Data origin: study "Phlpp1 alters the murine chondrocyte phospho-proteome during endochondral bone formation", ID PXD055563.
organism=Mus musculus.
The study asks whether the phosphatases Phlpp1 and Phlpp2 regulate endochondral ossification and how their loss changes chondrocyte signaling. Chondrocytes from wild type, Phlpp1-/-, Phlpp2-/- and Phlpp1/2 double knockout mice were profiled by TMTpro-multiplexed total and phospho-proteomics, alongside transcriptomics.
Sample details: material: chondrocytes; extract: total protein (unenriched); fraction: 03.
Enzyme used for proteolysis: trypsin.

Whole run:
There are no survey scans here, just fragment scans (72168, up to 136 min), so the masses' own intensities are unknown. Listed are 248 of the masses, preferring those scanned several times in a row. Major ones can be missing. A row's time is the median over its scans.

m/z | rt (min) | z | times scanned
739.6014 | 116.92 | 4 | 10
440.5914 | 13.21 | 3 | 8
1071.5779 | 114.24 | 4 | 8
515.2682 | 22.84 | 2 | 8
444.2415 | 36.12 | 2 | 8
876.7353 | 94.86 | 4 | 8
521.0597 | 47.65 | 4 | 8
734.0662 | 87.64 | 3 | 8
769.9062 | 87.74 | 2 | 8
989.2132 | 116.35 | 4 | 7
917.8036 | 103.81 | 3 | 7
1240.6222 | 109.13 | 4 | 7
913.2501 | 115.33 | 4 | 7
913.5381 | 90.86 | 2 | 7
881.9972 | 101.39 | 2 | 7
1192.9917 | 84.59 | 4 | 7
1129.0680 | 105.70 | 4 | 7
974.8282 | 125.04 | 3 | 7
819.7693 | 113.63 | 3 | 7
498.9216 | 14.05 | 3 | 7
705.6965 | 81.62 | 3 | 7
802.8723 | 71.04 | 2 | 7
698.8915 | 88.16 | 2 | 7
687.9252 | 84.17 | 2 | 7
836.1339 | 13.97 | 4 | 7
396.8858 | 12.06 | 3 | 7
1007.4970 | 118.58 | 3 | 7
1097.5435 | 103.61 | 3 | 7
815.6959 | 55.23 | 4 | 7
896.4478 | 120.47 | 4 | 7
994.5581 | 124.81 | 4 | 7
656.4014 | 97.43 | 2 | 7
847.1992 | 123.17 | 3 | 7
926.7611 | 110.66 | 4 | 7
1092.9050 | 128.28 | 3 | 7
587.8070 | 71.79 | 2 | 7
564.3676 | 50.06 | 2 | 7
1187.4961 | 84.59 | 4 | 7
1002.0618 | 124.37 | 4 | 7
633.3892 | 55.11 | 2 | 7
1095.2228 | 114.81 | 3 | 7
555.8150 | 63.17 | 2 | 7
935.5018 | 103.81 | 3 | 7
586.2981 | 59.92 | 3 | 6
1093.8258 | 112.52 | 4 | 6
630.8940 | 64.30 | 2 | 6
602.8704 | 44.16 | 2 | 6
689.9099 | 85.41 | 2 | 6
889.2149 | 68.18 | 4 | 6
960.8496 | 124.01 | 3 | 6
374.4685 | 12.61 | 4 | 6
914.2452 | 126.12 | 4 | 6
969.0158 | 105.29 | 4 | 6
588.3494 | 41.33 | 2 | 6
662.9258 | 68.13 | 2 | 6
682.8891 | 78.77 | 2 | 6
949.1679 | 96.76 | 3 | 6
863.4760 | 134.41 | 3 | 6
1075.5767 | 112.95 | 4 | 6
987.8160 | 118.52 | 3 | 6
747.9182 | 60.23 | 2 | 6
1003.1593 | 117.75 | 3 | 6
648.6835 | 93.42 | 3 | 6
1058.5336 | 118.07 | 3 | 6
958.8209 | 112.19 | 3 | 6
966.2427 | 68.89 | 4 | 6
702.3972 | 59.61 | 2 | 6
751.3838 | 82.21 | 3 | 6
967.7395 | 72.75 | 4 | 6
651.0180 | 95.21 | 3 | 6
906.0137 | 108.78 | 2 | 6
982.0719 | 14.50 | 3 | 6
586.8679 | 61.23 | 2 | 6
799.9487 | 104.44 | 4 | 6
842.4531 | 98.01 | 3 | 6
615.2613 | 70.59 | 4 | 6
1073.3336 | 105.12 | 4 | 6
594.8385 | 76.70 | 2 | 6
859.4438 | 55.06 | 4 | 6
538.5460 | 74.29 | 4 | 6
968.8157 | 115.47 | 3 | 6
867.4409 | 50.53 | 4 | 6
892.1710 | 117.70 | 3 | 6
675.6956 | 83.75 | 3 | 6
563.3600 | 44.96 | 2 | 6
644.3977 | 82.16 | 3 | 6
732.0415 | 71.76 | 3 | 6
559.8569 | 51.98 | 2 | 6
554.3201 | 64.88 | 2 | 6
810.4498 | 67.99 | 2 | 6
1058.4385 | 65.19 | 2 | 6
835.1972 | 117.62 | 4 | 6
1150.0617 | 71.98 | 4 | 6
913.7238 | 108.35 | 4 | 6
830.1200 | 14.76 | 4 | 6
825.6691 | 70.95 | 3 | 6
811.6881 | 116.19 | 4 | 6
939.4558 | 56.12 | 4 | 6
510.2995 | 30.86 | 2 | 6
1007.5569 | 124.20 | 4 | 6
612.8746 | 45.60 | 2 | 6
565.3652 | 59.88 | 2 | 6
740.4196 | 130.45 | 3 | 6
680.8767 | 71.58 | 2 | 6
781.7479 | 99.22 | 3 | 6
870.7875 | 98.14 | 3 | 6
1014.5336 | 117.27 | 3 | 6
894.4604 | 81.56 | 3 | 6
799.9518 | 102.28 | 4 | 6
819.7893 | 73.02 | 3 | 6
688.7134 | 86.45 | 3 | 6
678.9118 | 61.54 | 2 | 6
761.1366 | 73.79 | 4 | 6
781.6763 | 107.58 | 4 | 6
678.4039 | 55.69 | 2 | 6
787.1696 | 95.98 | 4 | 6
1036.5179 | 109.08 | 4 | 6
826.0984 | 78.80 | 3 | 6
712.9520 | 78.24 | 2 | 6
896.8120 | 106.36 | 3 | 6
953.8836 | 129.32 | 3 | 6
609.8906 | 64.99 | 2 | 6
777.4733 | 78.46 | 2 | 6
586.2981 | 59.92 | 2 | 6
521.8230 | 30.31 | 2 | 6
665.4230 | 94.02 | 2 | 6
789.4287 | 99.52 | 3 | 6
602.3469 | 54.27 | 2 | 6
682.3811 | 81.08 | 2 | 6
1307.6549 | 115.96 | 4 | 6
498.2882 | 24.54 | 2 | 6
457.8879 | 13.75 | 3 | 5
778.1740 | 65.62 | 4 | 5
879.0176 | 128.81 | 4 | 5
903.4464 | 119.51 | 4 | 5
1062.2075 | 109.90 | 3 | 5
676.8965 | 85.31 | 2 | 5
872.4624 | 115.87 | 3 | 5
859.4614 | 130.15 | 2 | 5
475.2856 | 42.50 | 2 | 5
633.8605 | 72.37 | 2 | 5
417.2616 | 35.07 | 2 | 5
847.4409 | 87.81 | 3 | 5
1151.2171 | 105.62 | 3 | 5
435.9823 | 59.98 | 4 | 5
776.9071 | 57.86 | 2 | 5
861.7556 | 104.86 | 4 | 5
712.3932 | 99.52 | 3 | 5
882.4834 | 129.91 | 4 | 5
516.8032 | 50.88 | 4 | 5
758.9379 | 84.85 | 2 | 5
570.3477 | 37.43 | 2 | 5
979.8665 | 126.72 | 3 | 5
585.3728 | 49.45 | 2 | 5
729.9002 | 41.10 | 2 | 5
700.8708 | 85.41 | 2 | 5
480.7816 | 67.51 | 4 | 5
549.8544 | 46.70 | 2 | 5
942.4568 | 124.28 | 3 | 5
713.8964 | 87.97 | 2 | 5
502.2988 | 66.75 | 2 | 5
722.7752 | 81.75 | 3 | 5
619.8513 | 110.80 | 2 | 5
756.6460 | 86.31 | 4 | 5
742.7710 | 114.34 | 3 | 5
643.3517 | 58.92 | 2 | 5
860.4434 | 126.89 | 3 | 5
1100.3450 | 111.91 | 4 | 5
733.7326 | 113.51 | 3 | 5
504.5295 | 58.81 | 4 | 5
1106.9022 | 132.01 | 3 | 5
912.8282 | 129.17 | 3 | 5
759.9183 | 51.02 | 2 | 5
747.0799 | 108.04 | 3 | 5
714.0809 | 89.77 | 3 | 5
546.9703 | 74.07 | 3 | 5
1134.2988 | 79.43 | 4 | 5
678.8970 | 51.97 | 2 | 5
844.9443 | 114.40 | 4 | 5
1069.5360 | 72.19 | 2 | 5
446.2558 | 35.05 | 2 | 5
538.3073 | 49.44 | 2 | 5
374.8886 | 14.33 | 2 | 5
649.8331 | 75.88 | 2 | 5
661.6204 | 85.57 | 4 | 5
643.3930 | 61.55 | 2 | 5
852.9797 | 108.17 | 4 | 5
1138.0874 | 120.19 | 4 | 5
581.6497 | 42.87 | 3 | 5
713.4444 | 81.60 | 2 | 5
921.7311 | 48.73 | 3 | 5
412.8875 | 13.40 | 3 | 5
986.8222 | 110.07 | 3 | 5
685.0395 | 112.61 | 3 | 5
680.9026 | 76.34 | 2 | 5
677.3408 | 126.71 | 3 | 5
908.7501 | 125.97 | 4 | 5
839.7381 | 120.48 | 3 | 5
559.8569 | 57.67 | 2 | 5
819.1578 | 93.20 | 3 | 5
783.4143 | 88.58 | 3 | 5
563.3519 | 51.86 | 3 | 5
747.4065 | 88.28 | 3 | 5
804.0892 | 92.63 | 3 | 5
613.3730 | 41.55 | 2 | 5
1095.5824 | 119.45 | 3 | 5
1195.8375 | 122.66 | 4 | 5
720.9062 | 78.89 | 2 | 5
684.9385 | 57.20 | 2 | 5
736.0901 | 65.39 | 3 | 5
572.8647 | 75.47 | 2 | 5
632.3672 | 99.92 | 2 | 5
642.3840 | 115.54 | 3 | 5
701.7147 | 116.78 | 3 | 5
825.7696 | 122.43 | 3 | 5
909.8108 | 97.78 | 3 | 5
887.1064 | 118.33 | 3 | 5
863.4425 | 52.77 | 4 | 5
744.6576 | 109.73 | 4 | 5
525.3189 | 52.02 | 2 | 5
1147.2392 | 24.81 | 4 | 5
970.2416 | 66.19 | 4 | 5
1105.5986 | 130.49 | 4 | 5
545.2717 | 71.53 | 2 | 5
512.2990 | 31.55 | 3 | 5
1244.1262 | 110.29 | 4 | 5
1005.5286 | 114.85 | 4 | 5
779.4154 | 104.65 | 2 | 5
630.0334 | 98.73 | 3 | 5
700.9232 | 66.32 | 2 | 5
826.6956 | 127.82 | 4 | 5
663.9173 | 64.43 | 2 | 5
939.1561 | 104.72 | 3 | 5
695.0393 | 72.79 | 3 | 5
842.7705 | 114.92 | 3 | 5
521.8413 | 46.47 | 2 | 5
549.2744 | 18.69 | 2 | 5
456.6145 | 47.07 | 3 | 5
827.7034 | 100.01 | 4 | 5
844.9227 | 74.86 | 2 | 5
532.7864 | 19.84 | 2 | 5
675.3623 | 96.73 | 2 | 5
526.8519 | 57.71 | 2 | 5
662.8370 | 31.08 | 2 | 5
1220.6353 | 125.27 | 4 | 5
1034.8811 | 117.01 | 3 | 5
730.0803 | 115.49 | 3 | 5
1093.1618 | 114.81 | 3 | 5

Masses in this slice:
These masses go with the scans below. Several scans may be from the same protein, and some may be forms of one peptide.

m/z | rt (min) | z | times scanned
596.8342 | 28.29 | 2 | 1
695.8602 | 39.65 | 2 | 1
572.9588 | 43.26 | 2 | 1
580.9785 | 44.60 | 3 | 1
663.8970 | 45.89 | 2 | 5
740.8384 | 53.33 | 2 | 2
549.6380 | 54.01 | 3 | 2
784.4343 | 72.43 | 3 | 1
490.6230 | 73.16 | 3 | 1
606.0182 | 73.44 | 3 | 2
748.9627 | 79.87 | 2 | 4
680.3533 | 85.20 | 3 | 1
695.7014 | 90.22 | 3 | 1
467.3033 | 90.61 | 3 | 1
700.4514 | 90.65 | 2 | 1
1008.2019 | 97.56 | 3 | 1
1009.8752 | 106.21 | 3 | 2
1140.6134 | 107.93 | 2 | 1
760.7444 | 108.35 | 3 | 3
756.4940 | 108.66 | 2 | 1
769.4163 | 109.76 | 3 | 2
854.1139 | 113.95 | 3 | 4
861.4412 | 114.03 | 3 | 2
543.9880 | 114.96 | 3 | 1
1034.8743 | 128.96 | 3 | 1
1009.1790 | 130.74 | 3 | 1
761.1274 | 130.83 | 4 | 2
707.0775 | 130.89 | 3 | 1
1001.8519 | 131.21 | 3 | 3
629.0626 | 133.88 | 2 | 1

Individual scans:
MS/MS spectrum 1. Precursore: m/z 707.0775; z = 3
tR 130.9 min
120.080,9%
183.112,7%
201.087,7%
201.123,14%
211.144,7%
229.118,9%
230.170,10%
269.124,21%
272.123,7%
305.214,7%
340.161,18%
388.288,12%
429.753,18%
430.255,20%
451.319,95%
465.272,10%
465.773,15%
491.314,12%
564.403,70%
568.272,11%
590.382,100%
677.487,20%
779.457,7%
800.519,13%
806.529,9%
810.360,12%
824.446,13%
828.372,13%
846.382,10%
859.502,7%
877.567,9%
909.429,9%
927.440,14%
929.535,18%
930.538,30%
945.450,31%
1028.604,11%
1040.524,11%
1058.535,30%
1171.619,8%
Hits:
1. EVGDGTTSVVIIAAELLK[+304.2071], very strong
Assignments:
201.087  internal-AE
201.123  a2
229.118  b2
272.123  internal-VGD
305.214  intact tag
451.319  y1
564.403  y2
677.487  y3
806.529  y4
828.372  b9-H2O
846.382  b9
877.567  y5
927.440  b10-H2O
945.450  b10
1040.524  b11-H2O
1058.535  b11
1171.619  b12

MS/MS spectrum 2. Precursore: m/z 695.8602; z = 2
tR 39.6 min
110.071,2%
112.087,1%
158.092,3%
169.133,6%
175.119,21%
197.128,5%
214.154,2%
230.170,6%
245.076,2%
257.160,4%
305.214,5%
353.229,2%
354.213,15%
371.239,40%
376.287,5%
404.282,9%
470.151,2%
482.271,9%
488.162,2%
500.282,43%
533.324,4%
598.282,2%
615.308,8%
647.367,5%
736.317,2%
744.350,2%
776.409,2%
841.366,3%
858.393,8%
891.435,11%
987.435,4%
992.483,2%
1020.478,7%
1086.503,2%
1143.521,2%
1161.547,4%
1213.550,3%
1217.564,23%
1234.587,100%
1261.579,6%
Hits:
1. [+304.2071]-VENEDEPVR, very strong
Assignments:
112.087  imm. R-NH3
158.092  y1-NH3
169.133  internal-PV-CO
175.119  y1
197.128  internal-PV
245.076  internal-ED
257.160  y2-NH3
305.214  intact tag
353.229  y3-H2O
354.213  y3-NH3
371.239  y3
376.287  a1
404.282  b1
482.271  y4-H2O
488.162  internal-ENED
500.282  y4
533.324  b2
598.282  y5-NH3
615.308  y5
647.367  b3
744.350  y6
776.409  b4
841.366  y7-NH3
858.393  y7
891.435  b5
987.435  y8
992.483  a6
1020.478  b6

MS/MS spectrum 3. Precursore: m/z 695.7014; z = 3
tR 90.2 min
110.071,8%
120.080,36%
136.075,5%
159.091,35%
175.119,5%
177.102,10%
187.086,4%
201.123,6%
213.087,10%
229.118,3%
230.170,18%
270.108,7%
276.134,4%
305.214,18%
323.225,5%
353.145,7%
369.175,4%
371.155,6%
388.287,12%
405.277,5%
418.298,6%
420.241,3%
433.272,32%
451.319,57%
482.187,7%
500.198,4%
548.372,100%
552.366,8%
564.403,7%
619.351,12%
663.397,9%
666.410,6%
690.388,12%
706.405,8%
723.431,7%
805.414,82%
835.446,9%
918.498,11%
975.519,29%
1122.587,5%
Hits:
1. [+304.2071]-QWADIGFQGDDPK[+304.2071], very strong
Assignments:
120.080  imm. F
159.091  imm. W
201.123  internal-DI-CO
213.087  internal-DP
229.118  internal-DI
276.134  internal-FQ
305.214  intact tag
405.277  a1
433.272  b1
451.319  y1
548.372  y2
619.351  b2
663.397  y3
690.388  b3
805.414  b4
835.446  y5
918.498  b5
975.519  b6
1122.587  b7

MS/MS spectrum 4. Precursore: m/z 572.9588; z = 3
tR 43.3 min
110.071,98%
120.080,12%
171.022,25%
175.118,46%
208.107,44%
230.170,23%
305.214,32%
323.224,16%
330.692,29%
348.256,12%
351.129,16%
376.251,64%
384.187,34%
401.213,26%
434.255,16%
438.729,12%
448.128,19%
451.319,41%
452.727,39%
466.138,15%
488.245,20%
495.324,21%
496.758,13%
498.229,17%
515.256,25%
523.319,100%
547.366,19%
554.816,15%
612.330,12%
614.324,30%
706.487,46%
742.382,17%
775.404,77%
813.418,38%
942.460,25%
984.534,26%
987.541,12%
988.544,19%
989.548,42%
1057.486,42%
Hits:
1. [+304.2071]-AFHN[+0.9840]EAQVNPER, very strong
Assignments:
110.071  imm. H
120.080  imm. F
175.118  y1
305.214  intact tag
330.692  b3++
348.256  a1
376.251  b1
384.187  y3-NH3
401.213  y3
452.727  b5++
488.245  b6++
495.324  a2
498.229  y4-NH3
515.256  y4
523.319  b2
614.324  y5
742.382  y6
775.404  b4
813.418  y7
942.460  y8
1057.486  y9

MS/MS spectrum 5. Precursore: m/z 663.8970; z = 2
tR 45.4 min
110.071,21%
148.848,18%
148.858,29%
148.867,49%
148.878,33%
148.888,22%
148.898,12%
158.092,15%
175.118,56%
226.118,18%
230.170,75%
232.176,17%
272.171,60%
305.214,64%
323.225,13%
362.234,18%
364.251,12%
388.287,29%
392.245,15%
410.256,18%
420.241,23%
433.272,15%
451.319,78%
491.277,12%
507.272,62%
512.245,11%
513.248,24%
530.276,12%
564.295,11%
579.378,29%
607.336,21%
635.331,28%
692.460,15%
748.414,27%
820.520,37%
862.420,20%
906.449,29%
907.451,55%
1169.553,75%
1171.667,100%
Hits:
1. [+304.2071]-SN[+0.9840]GAIQK[+304.2071], very strong
Assignments:
305.214  intact tag
364.251  a1
392.245  b1
451.319  y1
507.272  b2
564.295  b3
579.378  y2
607.336  a4
635.331  b4
692.460  y3
748.414  b5
820.520  y5

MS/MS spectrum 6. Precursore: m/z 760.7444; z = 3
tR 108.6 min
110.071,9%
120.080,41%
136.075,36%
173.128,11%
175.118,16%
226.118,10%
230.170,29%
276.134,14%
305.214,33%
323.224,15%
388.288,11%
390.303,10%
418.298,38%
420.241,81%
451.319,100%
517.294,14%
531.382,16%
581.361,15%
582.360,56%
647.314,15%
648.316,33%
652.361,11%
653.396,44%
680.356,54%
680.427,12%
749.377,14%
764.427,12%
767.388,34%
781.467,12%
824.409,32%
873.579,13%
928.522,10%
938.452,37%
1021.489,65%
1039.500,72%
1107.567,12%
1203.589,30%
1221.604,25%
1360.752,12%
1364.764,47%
Hits:
1. [+304.2071]-DPYSGNTISLFQAMK[+304.2071], very strong
Assignments:
120.080  imm. F
136.075  imm. Y
276.134  internal-FQ
305.214  intact tag
420.241  b1
451.319  y1
517.294  b2
582.360  y2
652.361  a3
653.396  y3
680.356  b3
749.377  b4-H2O
764.427  y4-NH3
767.388  b4
824.409  b5
928.522  y5
938.452  b6
1021.489  b7-H2O
1039.500  b7
1221.604  b9-H2O

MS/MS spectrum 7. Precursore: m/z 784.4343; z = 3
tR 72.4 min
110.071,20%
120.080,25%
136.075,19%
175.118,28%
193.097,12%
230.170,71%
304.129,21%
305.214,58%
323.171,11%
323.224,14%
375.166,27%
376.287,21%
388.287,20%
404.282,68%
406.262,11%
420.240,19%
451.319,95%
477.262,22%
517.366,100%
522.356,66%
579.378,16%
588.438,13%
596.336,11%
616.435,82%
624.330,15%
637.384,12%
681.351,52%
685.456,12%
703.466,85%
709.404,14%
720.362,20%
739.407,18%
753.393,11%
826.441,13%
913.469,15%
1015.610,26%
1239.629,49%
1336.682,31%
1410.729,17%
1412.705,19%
Hits:
1. [+304.2071]-VLVSPTNPPGATSSC[+57.0215]QK[+304.2071], very strong
Assignments:
305.214  intact tag
323.171  internal-PPGA
376.287  a1
404.282  b1
451.319  y1
517.366  b2
579.378  y2
588.438  a3
616.435  b3
685.456  b4-H2O
703.466  b4
739.407  y3
826.441  y4
913.469  y5
1015.610  b7
1239.629  y9
1336.682  y10

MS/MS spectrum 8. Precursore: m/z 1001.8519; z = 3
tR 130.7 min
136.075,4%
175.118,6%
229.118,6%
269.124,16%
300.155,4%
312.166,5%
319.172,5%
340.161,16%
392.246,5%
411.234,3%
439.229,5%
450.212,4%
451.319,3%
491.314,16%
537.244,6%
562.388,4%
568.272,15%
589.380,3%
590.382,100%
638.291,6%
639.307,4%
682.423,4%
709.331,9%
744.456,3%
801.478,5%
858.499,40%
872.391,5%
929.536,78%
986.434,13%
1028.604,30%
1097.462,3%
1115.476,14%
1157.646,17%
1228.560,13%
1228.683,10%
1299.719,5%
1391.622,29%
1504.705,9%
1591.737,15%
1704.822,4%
Hits:
1. [+304.2071]-SVVPGGGAVEAALSIYLENYATSMGSR, very strong
Assignments:
136.075  imm. Y
175.118  y1
229.118  internal-VE
269.124  y5++
300.155  internal-AVE
319.172  y3
340.161  internal-PGGGA
392.246  b1
439.229  internal-PGGGAV
450.212  y4
491.314  b2
537.244  y5
562.388  a3
590.382  b3
638.291  y6
709.331  y7
744.456  b5
801.478  b6
858.499  b7
872.391  y8
929.536  b8
986.434  y9
1028.604  b9
1097.462  y10-H2O
1115.476  y10
1157.646  b10
1228.560  y11
1228.683  b11
1299.719  b12
1391.622  y12
1504.705  y13
1591.737  y14
1704.822  y15

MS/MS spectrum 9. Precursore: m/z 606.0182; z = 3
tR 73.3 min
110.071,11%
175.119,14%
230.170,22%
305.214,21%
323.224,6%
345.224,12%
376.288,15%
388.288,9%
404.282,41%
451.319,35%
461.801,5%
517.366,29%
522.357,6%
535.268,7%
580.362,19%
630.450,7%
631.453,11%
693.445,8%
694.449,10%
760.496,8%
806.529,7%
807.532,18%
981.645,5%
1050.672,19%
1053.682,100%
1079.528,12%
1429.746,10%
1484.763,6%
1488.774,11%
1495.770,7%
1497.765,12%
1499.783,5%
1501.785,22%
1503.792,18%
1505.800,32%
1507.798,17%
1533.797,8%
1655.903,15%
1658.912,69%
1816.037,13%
Hits:
1. [+304.2071]-K[+304.2071]GQLC[+57.0215]FEGLR, strong
Assignments:
175.119  y1
305.214  intact tag
345.224  y3
461.801  b3++
1079.528  y9
1816.037  parent

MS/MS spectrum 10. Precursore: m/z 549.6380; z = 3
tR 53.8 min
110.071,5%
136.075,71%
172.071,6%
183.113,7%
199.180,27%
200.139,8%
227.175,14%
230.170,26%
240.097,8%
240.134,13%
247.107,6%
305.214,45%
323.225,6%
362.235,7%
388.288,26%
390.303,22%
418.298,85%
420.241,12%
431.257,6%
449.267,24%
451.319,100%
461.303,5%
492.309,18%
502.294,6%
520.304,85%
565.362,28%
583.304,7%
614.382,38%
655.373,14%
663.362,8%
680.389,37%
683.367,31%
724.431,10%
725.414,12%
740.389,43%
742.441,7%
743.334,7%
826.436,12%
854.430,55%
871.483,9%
Hits:
1. [+304.2071]-GSAYGNIDNK[+304.2071], very strong
Assignments:
136.075  imm. Y
172.071  internal-GN
305.214  intact tag
362.235  b1
431.257  b2-H2O
449.267  b2
451.319  y1
492.309  a3
502.294  b3-H2O
520.304  b3
565.362  y2
655.373  a4
663.362  y3-NH3
680.389  y3
683.367  b4
740.389  b5
826.436  a6
854.430  b6

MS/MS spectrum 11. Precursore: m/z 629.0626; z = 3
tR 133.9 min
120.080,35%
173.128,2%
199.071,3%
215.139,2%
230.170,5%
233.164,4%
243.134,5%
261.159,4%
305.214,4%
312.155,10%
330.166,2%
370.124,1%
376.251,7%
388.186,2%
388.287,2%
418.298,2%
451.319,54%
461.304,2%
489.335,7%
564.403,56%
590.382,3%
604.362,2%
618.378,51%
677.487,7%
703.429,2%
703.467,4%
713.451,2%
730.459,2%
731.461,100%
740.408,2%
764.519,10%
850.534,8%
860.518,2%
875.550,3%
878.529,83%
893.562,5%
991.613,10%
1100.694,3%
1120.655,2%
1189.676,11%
Hits:
1. [+304.2071]-ALELFLESLLK[+304.2071] as its M+1 isotope, very strong
Assignments:
120.080  imm. F
215.139  internal-LE-CO
233.164  internal-LF-CO
243.134  internal-LE
261.159  internal-LF
305.214  intact tag
312.155  internal-LES-H2O
330.166  internal-LES
376.251  b1
451.319  y1
489.335  b2
564.403  y2
590.382  a3
618.378  b3
677.487  y3
703.467  a4
713.451  b4-H2O
731.461  b4
764.519  y4
850.534  a5
860.518  b5-H2O
875.550  y5-H2O
878.529  b5
893.562  y5
991.613  b6
1120.655  b7
1189.676  b8-H2O

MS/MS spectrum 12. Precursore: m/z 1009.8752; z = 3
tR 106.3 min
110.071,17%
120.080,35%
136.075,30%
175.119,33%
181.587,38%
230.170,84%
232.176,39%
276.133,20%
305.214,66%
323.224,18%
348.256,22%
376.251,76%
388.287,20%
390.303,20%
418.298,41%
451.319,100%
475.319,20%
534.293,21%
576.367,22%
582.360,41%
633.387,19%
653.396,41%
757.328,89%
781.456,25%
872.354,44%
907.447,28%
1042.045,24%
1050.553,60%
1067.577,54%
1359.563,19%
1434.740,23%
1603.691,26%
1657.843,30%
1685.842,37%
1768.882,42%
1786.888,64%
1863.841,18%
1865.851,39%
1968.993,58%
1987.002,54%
Hits:
1. [+304.2071]-AVTGYRDPYTEQTISLFQAMK[+304.2071], very strong
Assignments:
120.080  imm. F
136.075  imm. Y
276.133  internal-FQ
305.214  intact tag
348.256  a1
376.251  b1
451.319  y1
475.319  b2
534.293  b7++
576.367  b3
582.360  y2
633.387  b4
653.396  y3
781.456  y4
1042.045  b16-NH3++
1050.553  b16++
1067.577  b7
1657.843  a12
1685.842  b12
1768.882  b13-H2O
1786.888  b13
1968.993  b15-H2O
1987.002  b15

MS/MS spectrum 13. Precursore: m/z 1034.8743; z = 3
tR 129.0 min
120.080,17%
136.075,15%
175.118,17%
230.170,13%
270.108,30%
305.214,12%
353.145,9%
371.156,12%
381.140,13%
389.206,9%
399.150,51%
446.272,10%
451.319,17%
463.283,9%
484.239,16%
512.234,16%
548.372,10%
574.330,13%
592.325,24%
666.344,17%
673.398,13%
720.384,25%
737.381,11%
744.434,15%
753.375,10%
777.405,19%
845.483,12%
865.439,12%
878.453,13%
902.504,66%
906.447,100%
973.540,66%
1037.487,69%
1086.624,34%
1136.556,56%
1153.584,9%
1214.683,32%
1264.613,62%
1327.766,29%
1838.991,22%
Hits:
1. [+304.2071]-GTEQGEMVQPGDEILQLAGTAVQGLTR, very strong
Assignments:
175.118  y1
270.108  internal-PGD
305.214  intact tag
399.150  internal-PGDE
446.272  y4
463.283  b2
512.234  internal-PGDEI
574.330  y5
592.325  b3
673.398  y6
720.384  b4
744.434  y7
777.405  b5
845.483  y8
878.453  a6
902.504  y9
906.447  b6
973.540  y10
1037.487  b7
1086.624  y11
1136.556  b8
1214.683  y12
1264.613  b9
1327.766  y13
1838.991  y18

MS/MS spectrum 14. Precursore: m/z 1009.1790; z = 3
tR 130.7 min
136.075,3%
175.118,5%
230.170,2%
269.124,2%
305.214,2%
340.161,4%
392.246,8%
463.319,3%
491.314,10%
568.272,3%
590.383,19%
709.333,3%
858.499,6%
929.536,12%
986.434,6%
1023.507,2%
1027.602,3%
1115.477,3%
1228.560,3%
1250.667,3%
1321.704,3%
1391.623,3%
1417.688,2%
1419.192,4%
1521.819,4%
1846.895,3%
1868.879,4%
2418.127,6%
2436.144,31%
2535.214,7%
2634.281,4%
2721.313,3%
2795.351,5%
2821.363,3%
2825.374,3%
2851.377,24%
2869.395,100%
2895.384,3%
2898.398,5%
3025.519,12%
Compared with scan 8, this peptide measures about 21.98 Da heavier. The peaks in common include that scan's b8, y1, y5++, y7, y9, y10, y11 and y12. Shifted by that mass: scan 8's b11 to 1250.667, b12 to 1321.704.
Hits:
1. [+304.2071]-SVVPGGGAVEAALSIYLENYATSMGSR with a sodium ion in place of a proton (+21.982 Da) (unlocalised), strong
Assignments:
136.075  imm. Y
175.118  y1
269.124  y5++
305.214  intact tag
340.161  internal-PGGGA
392.246  b1
463.319  a2
491.314  b2
590.383  b3
709.333  y7
858.499  b7
929.536  b8
986.434  y9
1115.477  y10
1228.560  y11
1250.667  b11
1321.704  b12
1391.623  y12
1521.819  b14
1846.895  y17
2418.127  y24-H2O
2436.144  y24
2535.214  y25
2634.281  y26
3025.519  parent

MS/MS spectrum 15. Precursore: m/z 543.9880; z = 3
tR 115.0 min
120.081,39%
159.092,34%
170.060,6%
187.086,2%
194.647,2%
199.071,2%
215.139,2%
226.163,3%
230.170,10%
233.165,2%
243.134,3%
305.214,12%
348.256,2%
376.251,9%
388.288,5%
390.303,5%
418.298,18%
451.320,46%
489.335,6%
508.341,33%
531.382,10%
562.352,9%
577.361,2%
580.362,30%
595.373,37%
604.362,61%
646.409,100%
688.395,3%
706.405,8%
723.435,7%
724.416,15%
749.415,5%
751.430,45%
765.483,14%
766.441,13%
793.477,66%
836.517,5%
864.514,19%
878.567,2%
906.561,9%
Hits:
1. [+304.2071]-ALDFLWEK[+304.2071], very strong
Assignments:
120.081  imm. F
159.092  imm. W
226.163  y1++
305.214  intact tag
348.256  a1
376.251  b1
451.320  y1
489.335  b2
562.352  y2-H2O
580.362  y2
604.362  b3
723.435  a4
749.415  y3-NH3
751.430  b4
766.441  y3
836.517  a5
864.514  b5

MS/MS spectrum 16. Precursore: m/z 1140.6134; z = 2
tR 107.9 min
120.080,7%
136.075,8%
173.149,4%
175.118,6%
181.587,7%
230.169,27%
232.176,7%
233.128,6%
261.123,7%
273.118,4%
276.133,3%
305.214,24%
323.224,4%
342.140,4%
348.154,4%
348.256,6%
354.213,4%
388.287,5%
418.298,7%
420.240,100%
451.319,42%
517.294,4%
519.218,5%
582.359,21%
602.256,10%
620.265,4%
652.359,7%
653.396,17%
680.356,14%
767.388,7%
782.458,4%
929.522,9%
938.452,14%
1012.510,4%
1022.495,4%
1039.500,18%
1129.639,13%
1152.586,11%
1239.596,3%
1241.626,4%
Same neutral mass as scan 6, at another charge. Shared peaks include that scan's b2, b3, b4, b6, b7, y1, y2 and y3.
Hits:
1. [+304.2071]-DPYSGNTISLFQAMK[+304.2071], very strong
Assignments:
120.080  imm. F
136.075  imm. Y
233.128  internal-PY-CO
261.123  internal-PY
273.118  internal-GNT
276.133  internal-FQ
305.214  intact tag
348.154  internal-PYS
420.240  b1
451.319  y1
517.294  b2
519.218  internal-PYSGN
582.359  y2
620.265  internal-PYSGNT
652.359  a3
653.396  y3
680.356  b3
767.388  b4
938.452  b6
1039.500  b7
1152.586  b8

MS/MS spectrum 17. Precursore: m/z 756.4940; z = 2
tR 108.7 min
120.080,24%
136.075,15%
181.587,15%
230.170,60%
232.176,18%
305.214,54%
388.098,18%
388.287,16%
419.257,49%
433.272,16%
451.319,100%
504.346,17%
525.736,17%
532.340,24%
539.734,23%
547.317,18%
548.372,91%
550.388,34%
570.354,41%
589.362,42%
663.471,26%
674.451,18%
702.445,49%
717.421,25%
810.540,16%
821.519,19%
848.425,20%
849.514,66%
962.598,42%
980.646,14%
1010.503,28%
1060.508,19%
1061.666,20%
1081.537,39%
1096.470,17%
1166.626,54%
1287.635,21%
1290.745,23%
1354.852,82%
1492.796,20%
Hits:
1. [+304.2071]-NLGLFIVK[+304.2071], very strong
Assignments:
120.080  imm. F
305.214  intact tag
419.257  b1
451.319  y1
504.346  a2
532.340  b2
550.388  y2
589.362  b3
663.471  y3
674.451  a4
702.445  b4
810.540  y4
821.519  a5
849.514  b5
962.598  b6
980.646  y6
1061.666  b7

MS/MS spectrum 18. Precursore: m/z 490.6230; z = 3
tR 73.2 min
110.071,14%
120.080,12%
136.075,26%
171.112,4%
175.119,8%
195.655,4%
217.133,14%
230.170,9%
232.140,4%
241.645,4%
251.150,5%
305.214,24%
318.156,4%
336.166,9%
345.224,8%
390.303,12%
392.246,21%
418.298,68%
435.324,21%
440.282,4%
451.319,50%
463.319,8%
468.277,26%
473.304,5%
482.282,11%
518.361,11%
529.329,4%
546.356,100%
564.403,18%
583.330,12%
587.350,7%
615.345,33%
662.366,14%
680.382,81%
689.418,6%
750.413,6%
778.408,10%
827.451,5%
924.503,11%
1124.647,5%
Hits:
1. [+304.2071]-LQPFPTHIGR, very strong
Assignments:
110.071  imm. H
120.080  imm. F
171.112  internal-IG
175.119  y1
232.140  y2
241.645  y4++
251.150  internal-HI
305.214  intact tag
318.156  internal-PTH-H2O
336.166  internal-PTH
345.224  y3
390.303  a1
418.298  b1
482.282  y4
518.361  a2
529.329  b2-NH3
546.356  b2
583.330  y5
662.366  y6-H2O
680.382  y6
827.451  y7
924.503  y8

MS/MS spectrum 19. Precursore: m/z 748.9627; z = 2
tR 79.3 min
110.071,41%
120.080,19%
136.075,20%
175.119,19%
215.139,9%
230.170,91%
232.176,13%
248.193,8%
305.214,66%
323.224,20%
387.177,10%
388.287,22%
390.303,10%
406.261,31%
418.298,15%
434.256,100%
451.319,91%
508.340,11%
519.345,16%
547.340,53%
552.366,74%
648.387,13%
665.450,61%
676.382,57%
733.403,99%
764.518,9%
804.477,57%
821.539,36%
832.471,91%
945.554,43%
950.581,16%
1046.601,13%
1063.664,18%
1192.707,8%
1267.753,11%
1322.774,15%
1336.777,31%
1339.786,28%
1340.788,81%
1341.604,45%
Hits:
1. [+304.2071]-ELEGVITK[+304.2071], very strong
Assignments:
215.139  internal-IT
305.214  intact tag
406.261  a1
434.256  b1
451.319  y1
519.345  a2
547.340  b2
552.366  y2
648.387  a3
665.450  y3
676.382  b3
733.403  b4
764.518  y4
804.477  a5
821.539  y5
832.471  b5
945.554  b6
950.581  y6
1046.601  b7
1063.664  y7

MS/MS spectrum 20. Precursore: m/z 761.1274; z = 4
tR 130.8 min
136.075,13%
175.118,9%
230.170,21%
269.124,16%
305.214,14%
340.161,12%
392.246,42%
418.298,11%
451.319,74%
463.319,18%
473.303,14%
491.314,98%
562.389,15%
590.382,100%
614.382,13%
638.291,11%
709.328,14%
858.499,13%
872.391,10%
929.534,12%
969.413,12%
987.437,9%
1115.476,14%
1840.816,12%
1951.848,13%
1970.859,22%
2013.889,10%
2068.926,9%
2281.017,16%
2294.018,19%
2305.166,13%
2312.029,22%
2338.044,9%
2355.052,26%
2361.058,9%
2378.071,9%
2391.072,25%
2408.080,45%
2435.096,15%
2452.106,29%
Compared with scan 8, this peptide measures about 37.95 Da heavier. Shared peaks include that scan's b7, b8, y1, y5++, y6, y7, y8 and y10.
Hits:
1. [+304.2071]-SVVPGGGAVEAALSIYLENYATSMGSR and a calcium ion in place of two protons (+37.947 Da), position not fixed by the fragments, strong
Assignments:
136.075  imm. Y
175.118  y1
269.124  y5++
305.214  intact tag
340.161  internal-PGGGA
392.246  b1
463.319  a2
473.303  b2-H2O
491.314  b2
562.389  a3
590.382  b3
638.291  y6
709.328  y7
858.499  b7
872.391  y8
929.534  b8
969.413  y9-NH3
1115.476  y10
2013.889  y18
2281.017  y22-NH3
2338.044  y23-NH3
2355.052  y23
2435.096  y24-NH3
2452.106  y24

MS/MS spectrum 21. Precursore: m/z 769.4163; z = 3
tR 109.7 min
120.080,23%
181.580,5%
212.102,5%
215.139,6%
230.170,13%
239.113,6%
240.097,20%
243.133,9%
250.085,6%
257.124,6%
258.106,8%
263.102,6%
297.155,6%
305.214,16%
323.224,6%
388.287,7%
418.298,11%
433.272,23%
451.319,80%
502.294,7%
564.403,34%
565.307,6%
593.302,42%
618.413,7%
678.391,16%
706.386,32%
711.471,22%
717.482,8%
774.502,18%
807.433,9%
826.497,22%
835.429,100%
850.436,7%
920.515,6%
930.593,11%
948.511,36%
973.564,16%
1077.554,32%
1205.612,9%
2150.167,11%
Hits:
1. [+304.2071]-QC[+57.0215]IELEQQFDFLK[+304.2071], very strong
Assignments:
120.080  imm. F
215.139  internal-IE-CO
240.097  internal-EQ-H2O
243.133  internal-IE
257.124  internal-QQ
258.106  internal-EQ
263.102  internal-FD
305.214  intact tag
433.272  b1
451.319  y1
564.403  y2
565.307  a2
593.302  b2
678.391  a3
706.386  b3
711.471  y3
807.433  a4
826.497  y4
835.429  b4
920.515  a5
948.511  b5
973.564  y5
1077.554  b6
1205.612  b7

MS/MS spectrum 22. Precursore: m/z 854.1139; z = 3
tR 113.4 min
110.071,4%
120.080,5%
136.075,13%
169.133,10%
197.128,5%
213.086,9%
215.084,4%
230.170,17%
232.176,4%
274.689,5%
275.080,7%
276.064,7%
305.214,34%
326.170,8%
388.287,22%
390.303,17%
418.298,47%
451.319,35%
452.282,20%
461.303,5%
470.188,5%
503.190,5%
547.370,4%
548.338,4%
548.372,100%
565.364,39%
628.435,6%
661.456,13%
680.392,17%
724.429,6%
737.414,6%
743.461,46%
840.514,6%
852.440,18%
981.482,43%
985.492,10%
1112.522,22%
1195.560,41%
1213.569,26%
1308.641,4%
Hits:
1. [+304.2071]-FLDGDEMTLADC[+57.0215]NLLPK[+304.2071], very strong
Assignments:
120.080  imm. F
274.689  y2++
275.080  internal-C[+57.0215]N
276.064  internal-DC[+57.0215]
305.214  intact tag
451.319  y1
452.282  b1
503.190  internal-DC[+57.0215]NL
548.372  y2
565.364  b2
661.456  y3
680.392  b3
737.414  b4
852.440  b5
981.482  b6
1112.522  b7
1195.560  b8-H2O
1213.569  b8
1308.641  b9-H2O

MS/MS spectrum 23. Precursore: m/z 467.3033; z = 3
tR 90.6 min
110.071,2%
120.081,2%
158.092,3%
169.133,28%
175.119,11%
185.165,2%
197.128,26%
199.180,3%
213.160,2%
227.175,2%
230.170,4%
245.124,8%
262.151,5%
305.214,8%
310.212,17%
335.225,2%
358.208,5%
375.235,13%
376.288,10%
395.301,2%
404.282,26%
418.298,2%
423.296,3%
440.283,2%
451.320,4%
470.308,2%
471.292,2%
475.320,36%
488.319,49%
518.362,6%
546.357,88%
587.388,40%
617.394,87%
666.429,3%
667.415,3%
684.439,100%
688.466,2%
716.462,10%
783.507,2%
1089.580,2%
Hits:
1. [+304.2071]-VAAAVPVIISR, very strong
Assignments:
158.092  y1-NH3
169.133  internal-VP-CO
175.119  y1
185.165  internal-VI-CO
197.128  internal-VP
199.180  internal-II-CO
213.160  internal-VI
227.175  internal-II
245.124  y2-NH3
262.151  y2
305.214  intact tag
310.212  internal-PVI
358.208  y3-NH3
375.235  y3
376.288  a1
404.282  b1
423.296  internal-PVII
470.308  y4-H2O
471.292  y4-NH3
475.320  b2
488.319  y4
518.362  a3
546.357  b3
587.388  y5
617.394  b4
666.429  y6-H2O
667.415  y6-NH3
684.439  y6
688.466  a5
716.462  b5
783.507  y7

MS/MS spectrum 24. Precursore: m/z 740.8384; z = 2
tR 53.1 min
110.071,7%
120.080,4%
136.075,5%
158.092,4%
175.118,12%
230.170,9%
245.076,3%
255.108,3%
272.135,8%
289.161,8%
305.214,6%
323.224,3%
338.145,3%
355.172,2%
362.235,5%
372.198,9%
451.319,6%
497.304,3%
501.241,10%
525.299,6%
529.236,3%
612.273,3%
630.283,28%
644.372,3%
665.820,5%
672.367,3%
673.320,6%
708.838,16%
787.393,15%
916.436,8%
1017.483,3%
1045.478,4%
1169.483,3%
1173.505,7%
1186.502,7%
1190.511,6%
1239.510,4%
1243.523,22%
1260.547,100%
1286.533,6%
Hits:
1. [+304.2071]-GYFDEEM[+15.9949]NR, very strong
Assignments:
120.080  imm. F
136.075  imm. Y
158.092  y1-NH3
175.118  y1
272.135  y2-NH3
289.161  y2
305.214  intact tag
362.235  b1
372.198  y3-CH4SO
497.304  a2
501.241  y4-CH4SO
525.299  b2
630.283  y5-CH4SO
644.372  a3
672.367  b3
708.838  parent-CH4SO++
787.393  b4
916.436  b5
1017.483  a6
1045.478  b6

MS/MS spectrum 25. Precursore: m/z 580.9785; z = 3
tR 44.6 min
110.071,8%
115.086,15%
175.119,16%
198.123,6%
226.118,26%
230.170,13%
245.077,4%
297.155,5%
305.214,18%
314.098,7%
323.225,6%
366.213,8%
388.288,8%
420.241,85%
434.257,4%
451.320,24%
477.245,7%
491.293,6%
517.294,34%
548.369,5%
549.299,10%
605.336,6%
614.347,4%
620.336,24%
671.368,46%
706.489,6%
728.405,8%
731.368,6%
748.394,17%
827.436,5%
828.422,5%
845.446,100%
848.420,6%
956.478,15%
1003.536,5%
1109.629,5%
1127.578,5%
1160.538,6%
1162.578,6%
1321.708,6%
Hits:
1. [+304.2071]-DPPGPQPQASSSIR, very strong
Assignments:
175.119  y1
198.123  internal-PQ-CO
226.118  internal-PQ
297.155  internal-PQA
305.214  intact tag
420.241  b1
477.245  internal-PPGPQ
517.294  b2
549.299  y5
614.347  b3
620.336  y6
671.368  b4
731.368  y7-NH3
748.394  y7
827.436  y8-H2O
828.422  y8-NH3
845.446  y8
956.478  y9-NH3
1127.578  y11

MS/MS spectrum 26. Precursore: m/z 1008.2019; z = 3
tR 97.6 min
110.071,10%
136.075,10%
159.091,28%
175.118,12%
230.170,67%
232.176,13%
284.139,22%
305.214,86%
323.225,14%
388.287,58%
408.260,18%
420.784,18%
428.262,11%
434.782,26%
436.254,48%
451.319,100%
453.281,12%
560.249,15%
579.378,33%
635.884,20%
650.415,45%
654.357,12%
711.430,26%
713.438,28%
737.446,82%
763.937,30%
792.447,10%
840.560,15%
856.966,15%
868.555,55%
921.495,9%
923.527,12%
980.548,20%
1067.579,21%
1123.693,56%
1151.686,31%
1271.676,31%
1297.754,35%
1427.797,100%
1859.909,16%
Hits:
1. [+304.2071]-MK[+304.2071]PWFEVGEENSGWSAQK[+304.2071], very strong
Assignments:
159.091  imm. W
284.139  internal-PW
305.214  intact tag
408.260  a1
434.782  b2++
436.254  b1
451.319  y1
560.249  internal-PWFE
579.378  y2
650.415  y3
737.446  y4
763.937  b7++
792.447  b8++
840.560  a2
856.966  b9++
868.555  b2
921.495  b10++
923.527  y5
980.548  y6
1067.579  y7
1123.693  a4
1151.686  b4
1427.797  b6

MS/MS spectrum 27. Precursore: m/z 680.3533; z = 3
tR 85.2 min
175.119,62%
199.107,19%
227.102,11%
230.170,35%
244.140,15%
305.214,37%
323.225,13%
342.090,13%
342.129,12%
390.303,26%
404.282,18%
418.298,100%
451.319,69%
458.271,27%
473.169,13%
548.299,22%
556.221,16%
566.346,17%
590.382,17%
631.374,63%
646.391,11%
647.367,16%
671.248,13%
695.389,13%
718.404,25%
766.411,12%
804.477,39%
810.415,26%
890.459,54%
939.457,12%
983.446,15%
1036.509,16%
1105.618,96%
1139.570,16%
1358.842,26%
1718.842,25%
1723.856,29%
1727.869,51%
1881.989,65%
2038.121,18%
Hits:
1. [+304.2071]-IPMEDIPEDEDK[+304.2071], very strong
Assignments:
305.214  intact tag
342.129  internal-PED
390.303  a1
418.298  b1
451.319  y1
473.169  internal-PMED
566.346  y2
646.391  b3
695.389  y3
810.415  y4
890.459  b5
939.457  y5
1036.509  y6

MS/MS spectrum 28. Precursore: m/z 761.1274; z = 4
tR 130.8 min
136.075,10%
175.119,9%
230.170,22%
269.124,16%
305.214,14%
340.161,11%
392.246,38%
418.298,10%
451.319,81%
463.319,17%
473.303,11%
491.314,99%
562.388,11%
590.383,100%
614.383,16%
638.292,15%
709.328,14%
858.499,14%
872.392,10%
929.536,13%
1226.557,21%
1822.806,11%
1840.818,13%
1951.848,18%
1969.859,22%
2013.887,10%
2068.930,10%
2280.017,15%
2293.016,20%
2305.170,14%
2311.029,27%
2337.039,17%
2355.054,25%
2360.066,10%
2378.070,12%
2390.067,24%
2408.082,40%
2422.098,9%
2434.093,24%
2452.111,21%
Hits:
1. [+304.2071]-SVVPGGGAVEAALSIYLENYATSMGSR and a calcium ion in place of two protons (+37.947 Da), position not fixed by the fragments, weak
Assignments:
136.075  imm. Y
175.119  y1
269.124  y5++
305.214  intact tag
340.161  internal-PGGGA
392.246  b1
463.319  a2
473.303  b2-H2O
491.314  b2
562.388  a3
590.383  b3
638.292  y6
709.328  y7
858.499  b7
872.392  y8
929.536  b8
1226.557  y24++
2013.887  y18
2280.017  y22-H2O
2337.039  y23-H2O
2355.054  y23
2434.093  y24-H2O
2452.111  y24

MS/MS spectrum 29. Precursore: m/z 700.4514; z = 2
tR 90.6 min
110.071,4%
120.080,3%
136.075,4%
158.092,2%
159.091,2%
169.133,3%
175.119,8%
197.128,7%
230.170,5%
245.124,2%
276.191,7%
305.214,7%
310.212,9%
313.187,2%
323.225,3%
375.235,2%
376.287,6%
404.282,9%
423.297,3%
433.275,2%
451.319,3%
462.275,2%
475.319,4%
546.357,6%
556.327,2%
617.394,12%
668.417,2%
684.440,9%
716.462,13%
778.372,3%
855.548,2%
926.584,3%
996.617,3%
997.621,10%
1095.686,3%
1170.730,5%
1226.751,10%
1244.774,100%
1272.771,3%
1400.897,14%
The same neutral mass as scan 23, in a different charge state and at about the same time. Shared peaks include that scan's b1, b2, b3, b4, b5, y1, y3 and y6.
Hits:
1. [+304.2071]-VAAAVPVIISR, very strong
Assignments:
158.092  y1-NH3
175.119  y1
245.124  y2-NH3
305.214  intact tag
310.212  internal-PVI
313.187  internal-AAAV
375.235  y3
376.287  a1
404.282  b1
423.297  internal-PVII
475.319  b2
546.357  b3
617.394  b4
684.440  y6
716.462  b5
996.617  y10

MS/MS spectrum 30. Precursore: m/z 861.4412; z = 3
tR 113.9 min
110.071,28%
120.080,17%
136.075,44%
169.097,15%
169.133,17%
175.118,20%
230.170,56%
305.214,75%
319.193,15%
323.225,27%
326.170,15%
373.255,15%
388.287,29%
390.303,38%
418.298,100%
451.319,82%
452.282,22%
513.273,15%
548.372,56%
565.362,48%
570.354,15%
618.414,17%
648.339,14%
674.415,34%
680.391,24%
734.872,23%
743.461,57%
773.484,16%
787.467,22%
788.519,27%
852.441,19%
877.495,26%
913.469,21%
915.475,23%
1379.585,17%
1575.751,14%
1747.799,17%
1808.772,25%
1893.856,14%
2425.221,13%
Hits:
1. [+304.2071]-FLDGDEMTLADC[+57.0215]NLLPK[+304.2071] with a sodium ion in place of a proton (+21.982 Da); the site is not settled, weak
Assignments:
120.080  imm. F
305.214  intact tag
451.319  y1
452.282  b1
548.372  y2
565.362  b2
680.391  b3
852.441  b5
1808.772  b13

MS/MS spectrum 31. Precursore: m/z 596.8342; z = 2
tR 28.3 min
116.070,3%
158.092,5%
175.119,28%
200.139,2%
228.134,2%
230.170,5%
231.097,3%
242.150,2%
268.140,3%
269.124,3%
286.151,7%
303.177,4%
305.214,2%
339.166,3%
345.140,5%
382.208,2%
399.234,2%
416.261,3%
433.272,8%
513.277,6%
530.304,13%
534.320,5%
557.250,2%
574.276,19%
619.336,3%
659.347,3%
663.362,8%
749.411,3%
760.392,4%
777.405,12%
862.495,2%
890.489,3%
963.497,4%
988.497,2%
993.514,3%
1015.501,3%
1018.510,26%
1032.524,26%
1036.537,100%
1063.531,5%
Hits:
1. [+304.2071]-QTENLQR, very strong
Assignments:
158.092  y1-NH3
175.119  y1
286.151  y2-NH3
303.177  y2
305.214  intact tag
345.140  internal-TEN
399.234  y3-NH3
416.261  y3
433.272  b1
513.277  y4-NH3
530.304  y4
534.320  b2
659.347  y5
663.362  b3
749.411  a4
760.392  y6
777.405  b4
862.495  a5
890.489  b5

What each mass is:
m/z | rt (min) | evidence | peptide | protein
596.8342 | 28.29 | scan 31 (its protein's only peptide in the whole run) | [+304.2071]-QTENLQR | Exoc7 (rests on one peptide)
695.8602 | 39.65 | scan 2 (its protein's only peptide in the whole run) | [+304.2071]-VENEDEPVR | Pi4kb (rests on one peptide)
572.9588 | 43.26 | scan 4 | [+304.2071]-AFHN[+0.9840]EAQVNPER | Tcp1
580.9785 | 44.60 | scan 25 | [+304.2071]-DPPGPQPQASSSIR | Il16
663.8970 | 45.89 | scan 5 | [+304.2071]-SN[+0.9840]GAIQK[+304.2071] | Uso1
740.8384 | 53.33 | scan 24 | [+304.2071]-GYFDEEM[+15.9949]NR | Plec
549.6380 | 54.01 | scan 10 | [+304.2071]-GSAYGNIDNK[+304.2071] | Agpat4
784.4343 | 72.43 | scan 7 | [+304.2071]-VLVSPTNPPGATSSC[+57.0215]QK[+304.2071] | Uso1
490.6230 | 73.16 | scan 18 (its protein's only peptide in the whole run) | [+304.2071]-LQPFPTHIGR | Git2 (rests on one peptide)
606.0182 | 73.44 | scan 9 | [+304.2071]-K[+304.2071]GQLC[+57.0215]FEGLR | Plec
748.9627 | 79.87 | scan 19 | [+304.2071]-ELEGVITK[+304.2071] | Uso1
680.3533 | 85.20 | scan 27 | [+304.2071]-IPMEDIPEDEDK[+304.2071] | Agpat4
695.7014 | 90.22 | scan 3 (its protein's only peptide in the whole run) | [+304.2071]-QWADIGFQGDDPK[+304.2071] | Elmod2 (rests on one peptide)
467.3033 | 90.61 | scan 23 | [+304.2071]-VAAAVPVIISR | Drap1
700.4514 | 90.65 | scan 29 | [+304.2071]-VAAAVPVIISR | Drap1
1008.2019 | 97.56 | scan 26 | [+304.2071]-MK[+304.2071]PWFEVGEENSGWSAQK[+304.2071] | Uso1
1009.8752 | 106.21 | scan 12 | [+304.2071]-AVTGYRDPYTEQTISLFQAMK[+304.2071] | Plec
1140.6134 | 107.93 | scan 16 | [+304.2071]-DPYSGNTISLFQAMK[+304.2071] | Plec
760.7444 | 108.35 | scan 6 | [+304.2071]-DPYSGNTISLFQAMK[+304.2071] | Plec
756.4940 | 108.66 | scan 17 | [+304.2071]-NLGLFIVK[+304.2071] | Trnt1
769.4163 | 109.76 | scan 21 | [+304.2071]-QC[+57.0215]IELEQQFDFLK[+304.2071] | Drap1
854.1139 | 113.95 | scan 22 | [+304.2071]-FLDGDEMTLADC[+57.0215]NLLPK[+304.2071] | Clic4
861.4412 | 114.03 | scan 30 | [+304.2071]-FLDGDEMTLADC[+57.0215]NLLPK[+304.2071] and a sodium ion in place of a proton (+21.982 Da), position not fixed by the fragments (only a guess) | Clic4, if the peptide is right
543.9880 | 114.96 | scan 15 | [+304.2071]-ALDFLWEK[+304.2071] | Edem3
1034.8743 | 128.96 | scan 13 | [+304.2071]-GTEQGEMVQPGDEILQLAGTAVQGLTR | Il16
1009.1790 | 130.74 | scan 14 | [+304.2071]-SVVPGGGAVEAALSIYLENYATSMGSR plus a sodium ion in place of a proton (+21.982 Da), site not determined | Tcp1
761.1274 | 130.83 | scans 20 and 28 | [+304.2071]-SVVPGGGAVEAALSIYLENYATSMGSR, carrying a calcium ion in place of two protons (+37.947 Da) at an undetermined site | Tcp1
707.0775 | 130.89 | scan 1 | EVGDGTTSVVIIAAELLK[+304.2071] | Tcp1
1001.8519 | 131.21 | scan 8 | [+304.2071]-SVVPGGGAVEAALSIYLENYATSMGSR | Tcp1
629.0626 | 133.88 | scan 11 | [+304.2071]-ALELFLESLLK[+304.2071] as its M+1 isotope | Drap1

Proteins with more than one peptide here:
- Scans 1, 4, 8, 14 and 20: 3 peptides of T-complex protein 1 subunit alpha (Tcp1, P11983). These scans cover residues 85-102, 407-433 and 469-480 of its 556 residues. Scan 28 may belong here too.
- Scans 5, 7, 19 and 26: 4 peptides of General vesicular transport factor p115 (Uso1, Q9Z1Z0). These scans cover residues 196-202, 259-276, 289-305 and 619-626 of its 959 residues.
- Scans 6, 9, 12, 16 and 24: 4 peptides of Plectin (Plec, Q9QXS1). These scans cover residues 2977-2985, 3113-3122, 3582-3596 and 3911-3931 of its 4691 residues.
- Scans 10 and 27: 2 peptides of 1-acyl-sn-glycerol-3-phosphate acyltransferase delta (Agpat4, Q8K4X7). These scans cover residues 258-269 and 364-373 of its 378 residues.
- Scans 11, 21, 23 and 29: 3 peptides of Dr1-associated corepressor (Drap1, Q9D6N5). These scans cover residues 30-51 and 72-84 of its 205 residues.
- Scans 13 and 25: 2 peptides of Pro-interleukin-16 (Il16, O54824). These scans cover residues 821-834 and 1261-1287 of its 1322 residues.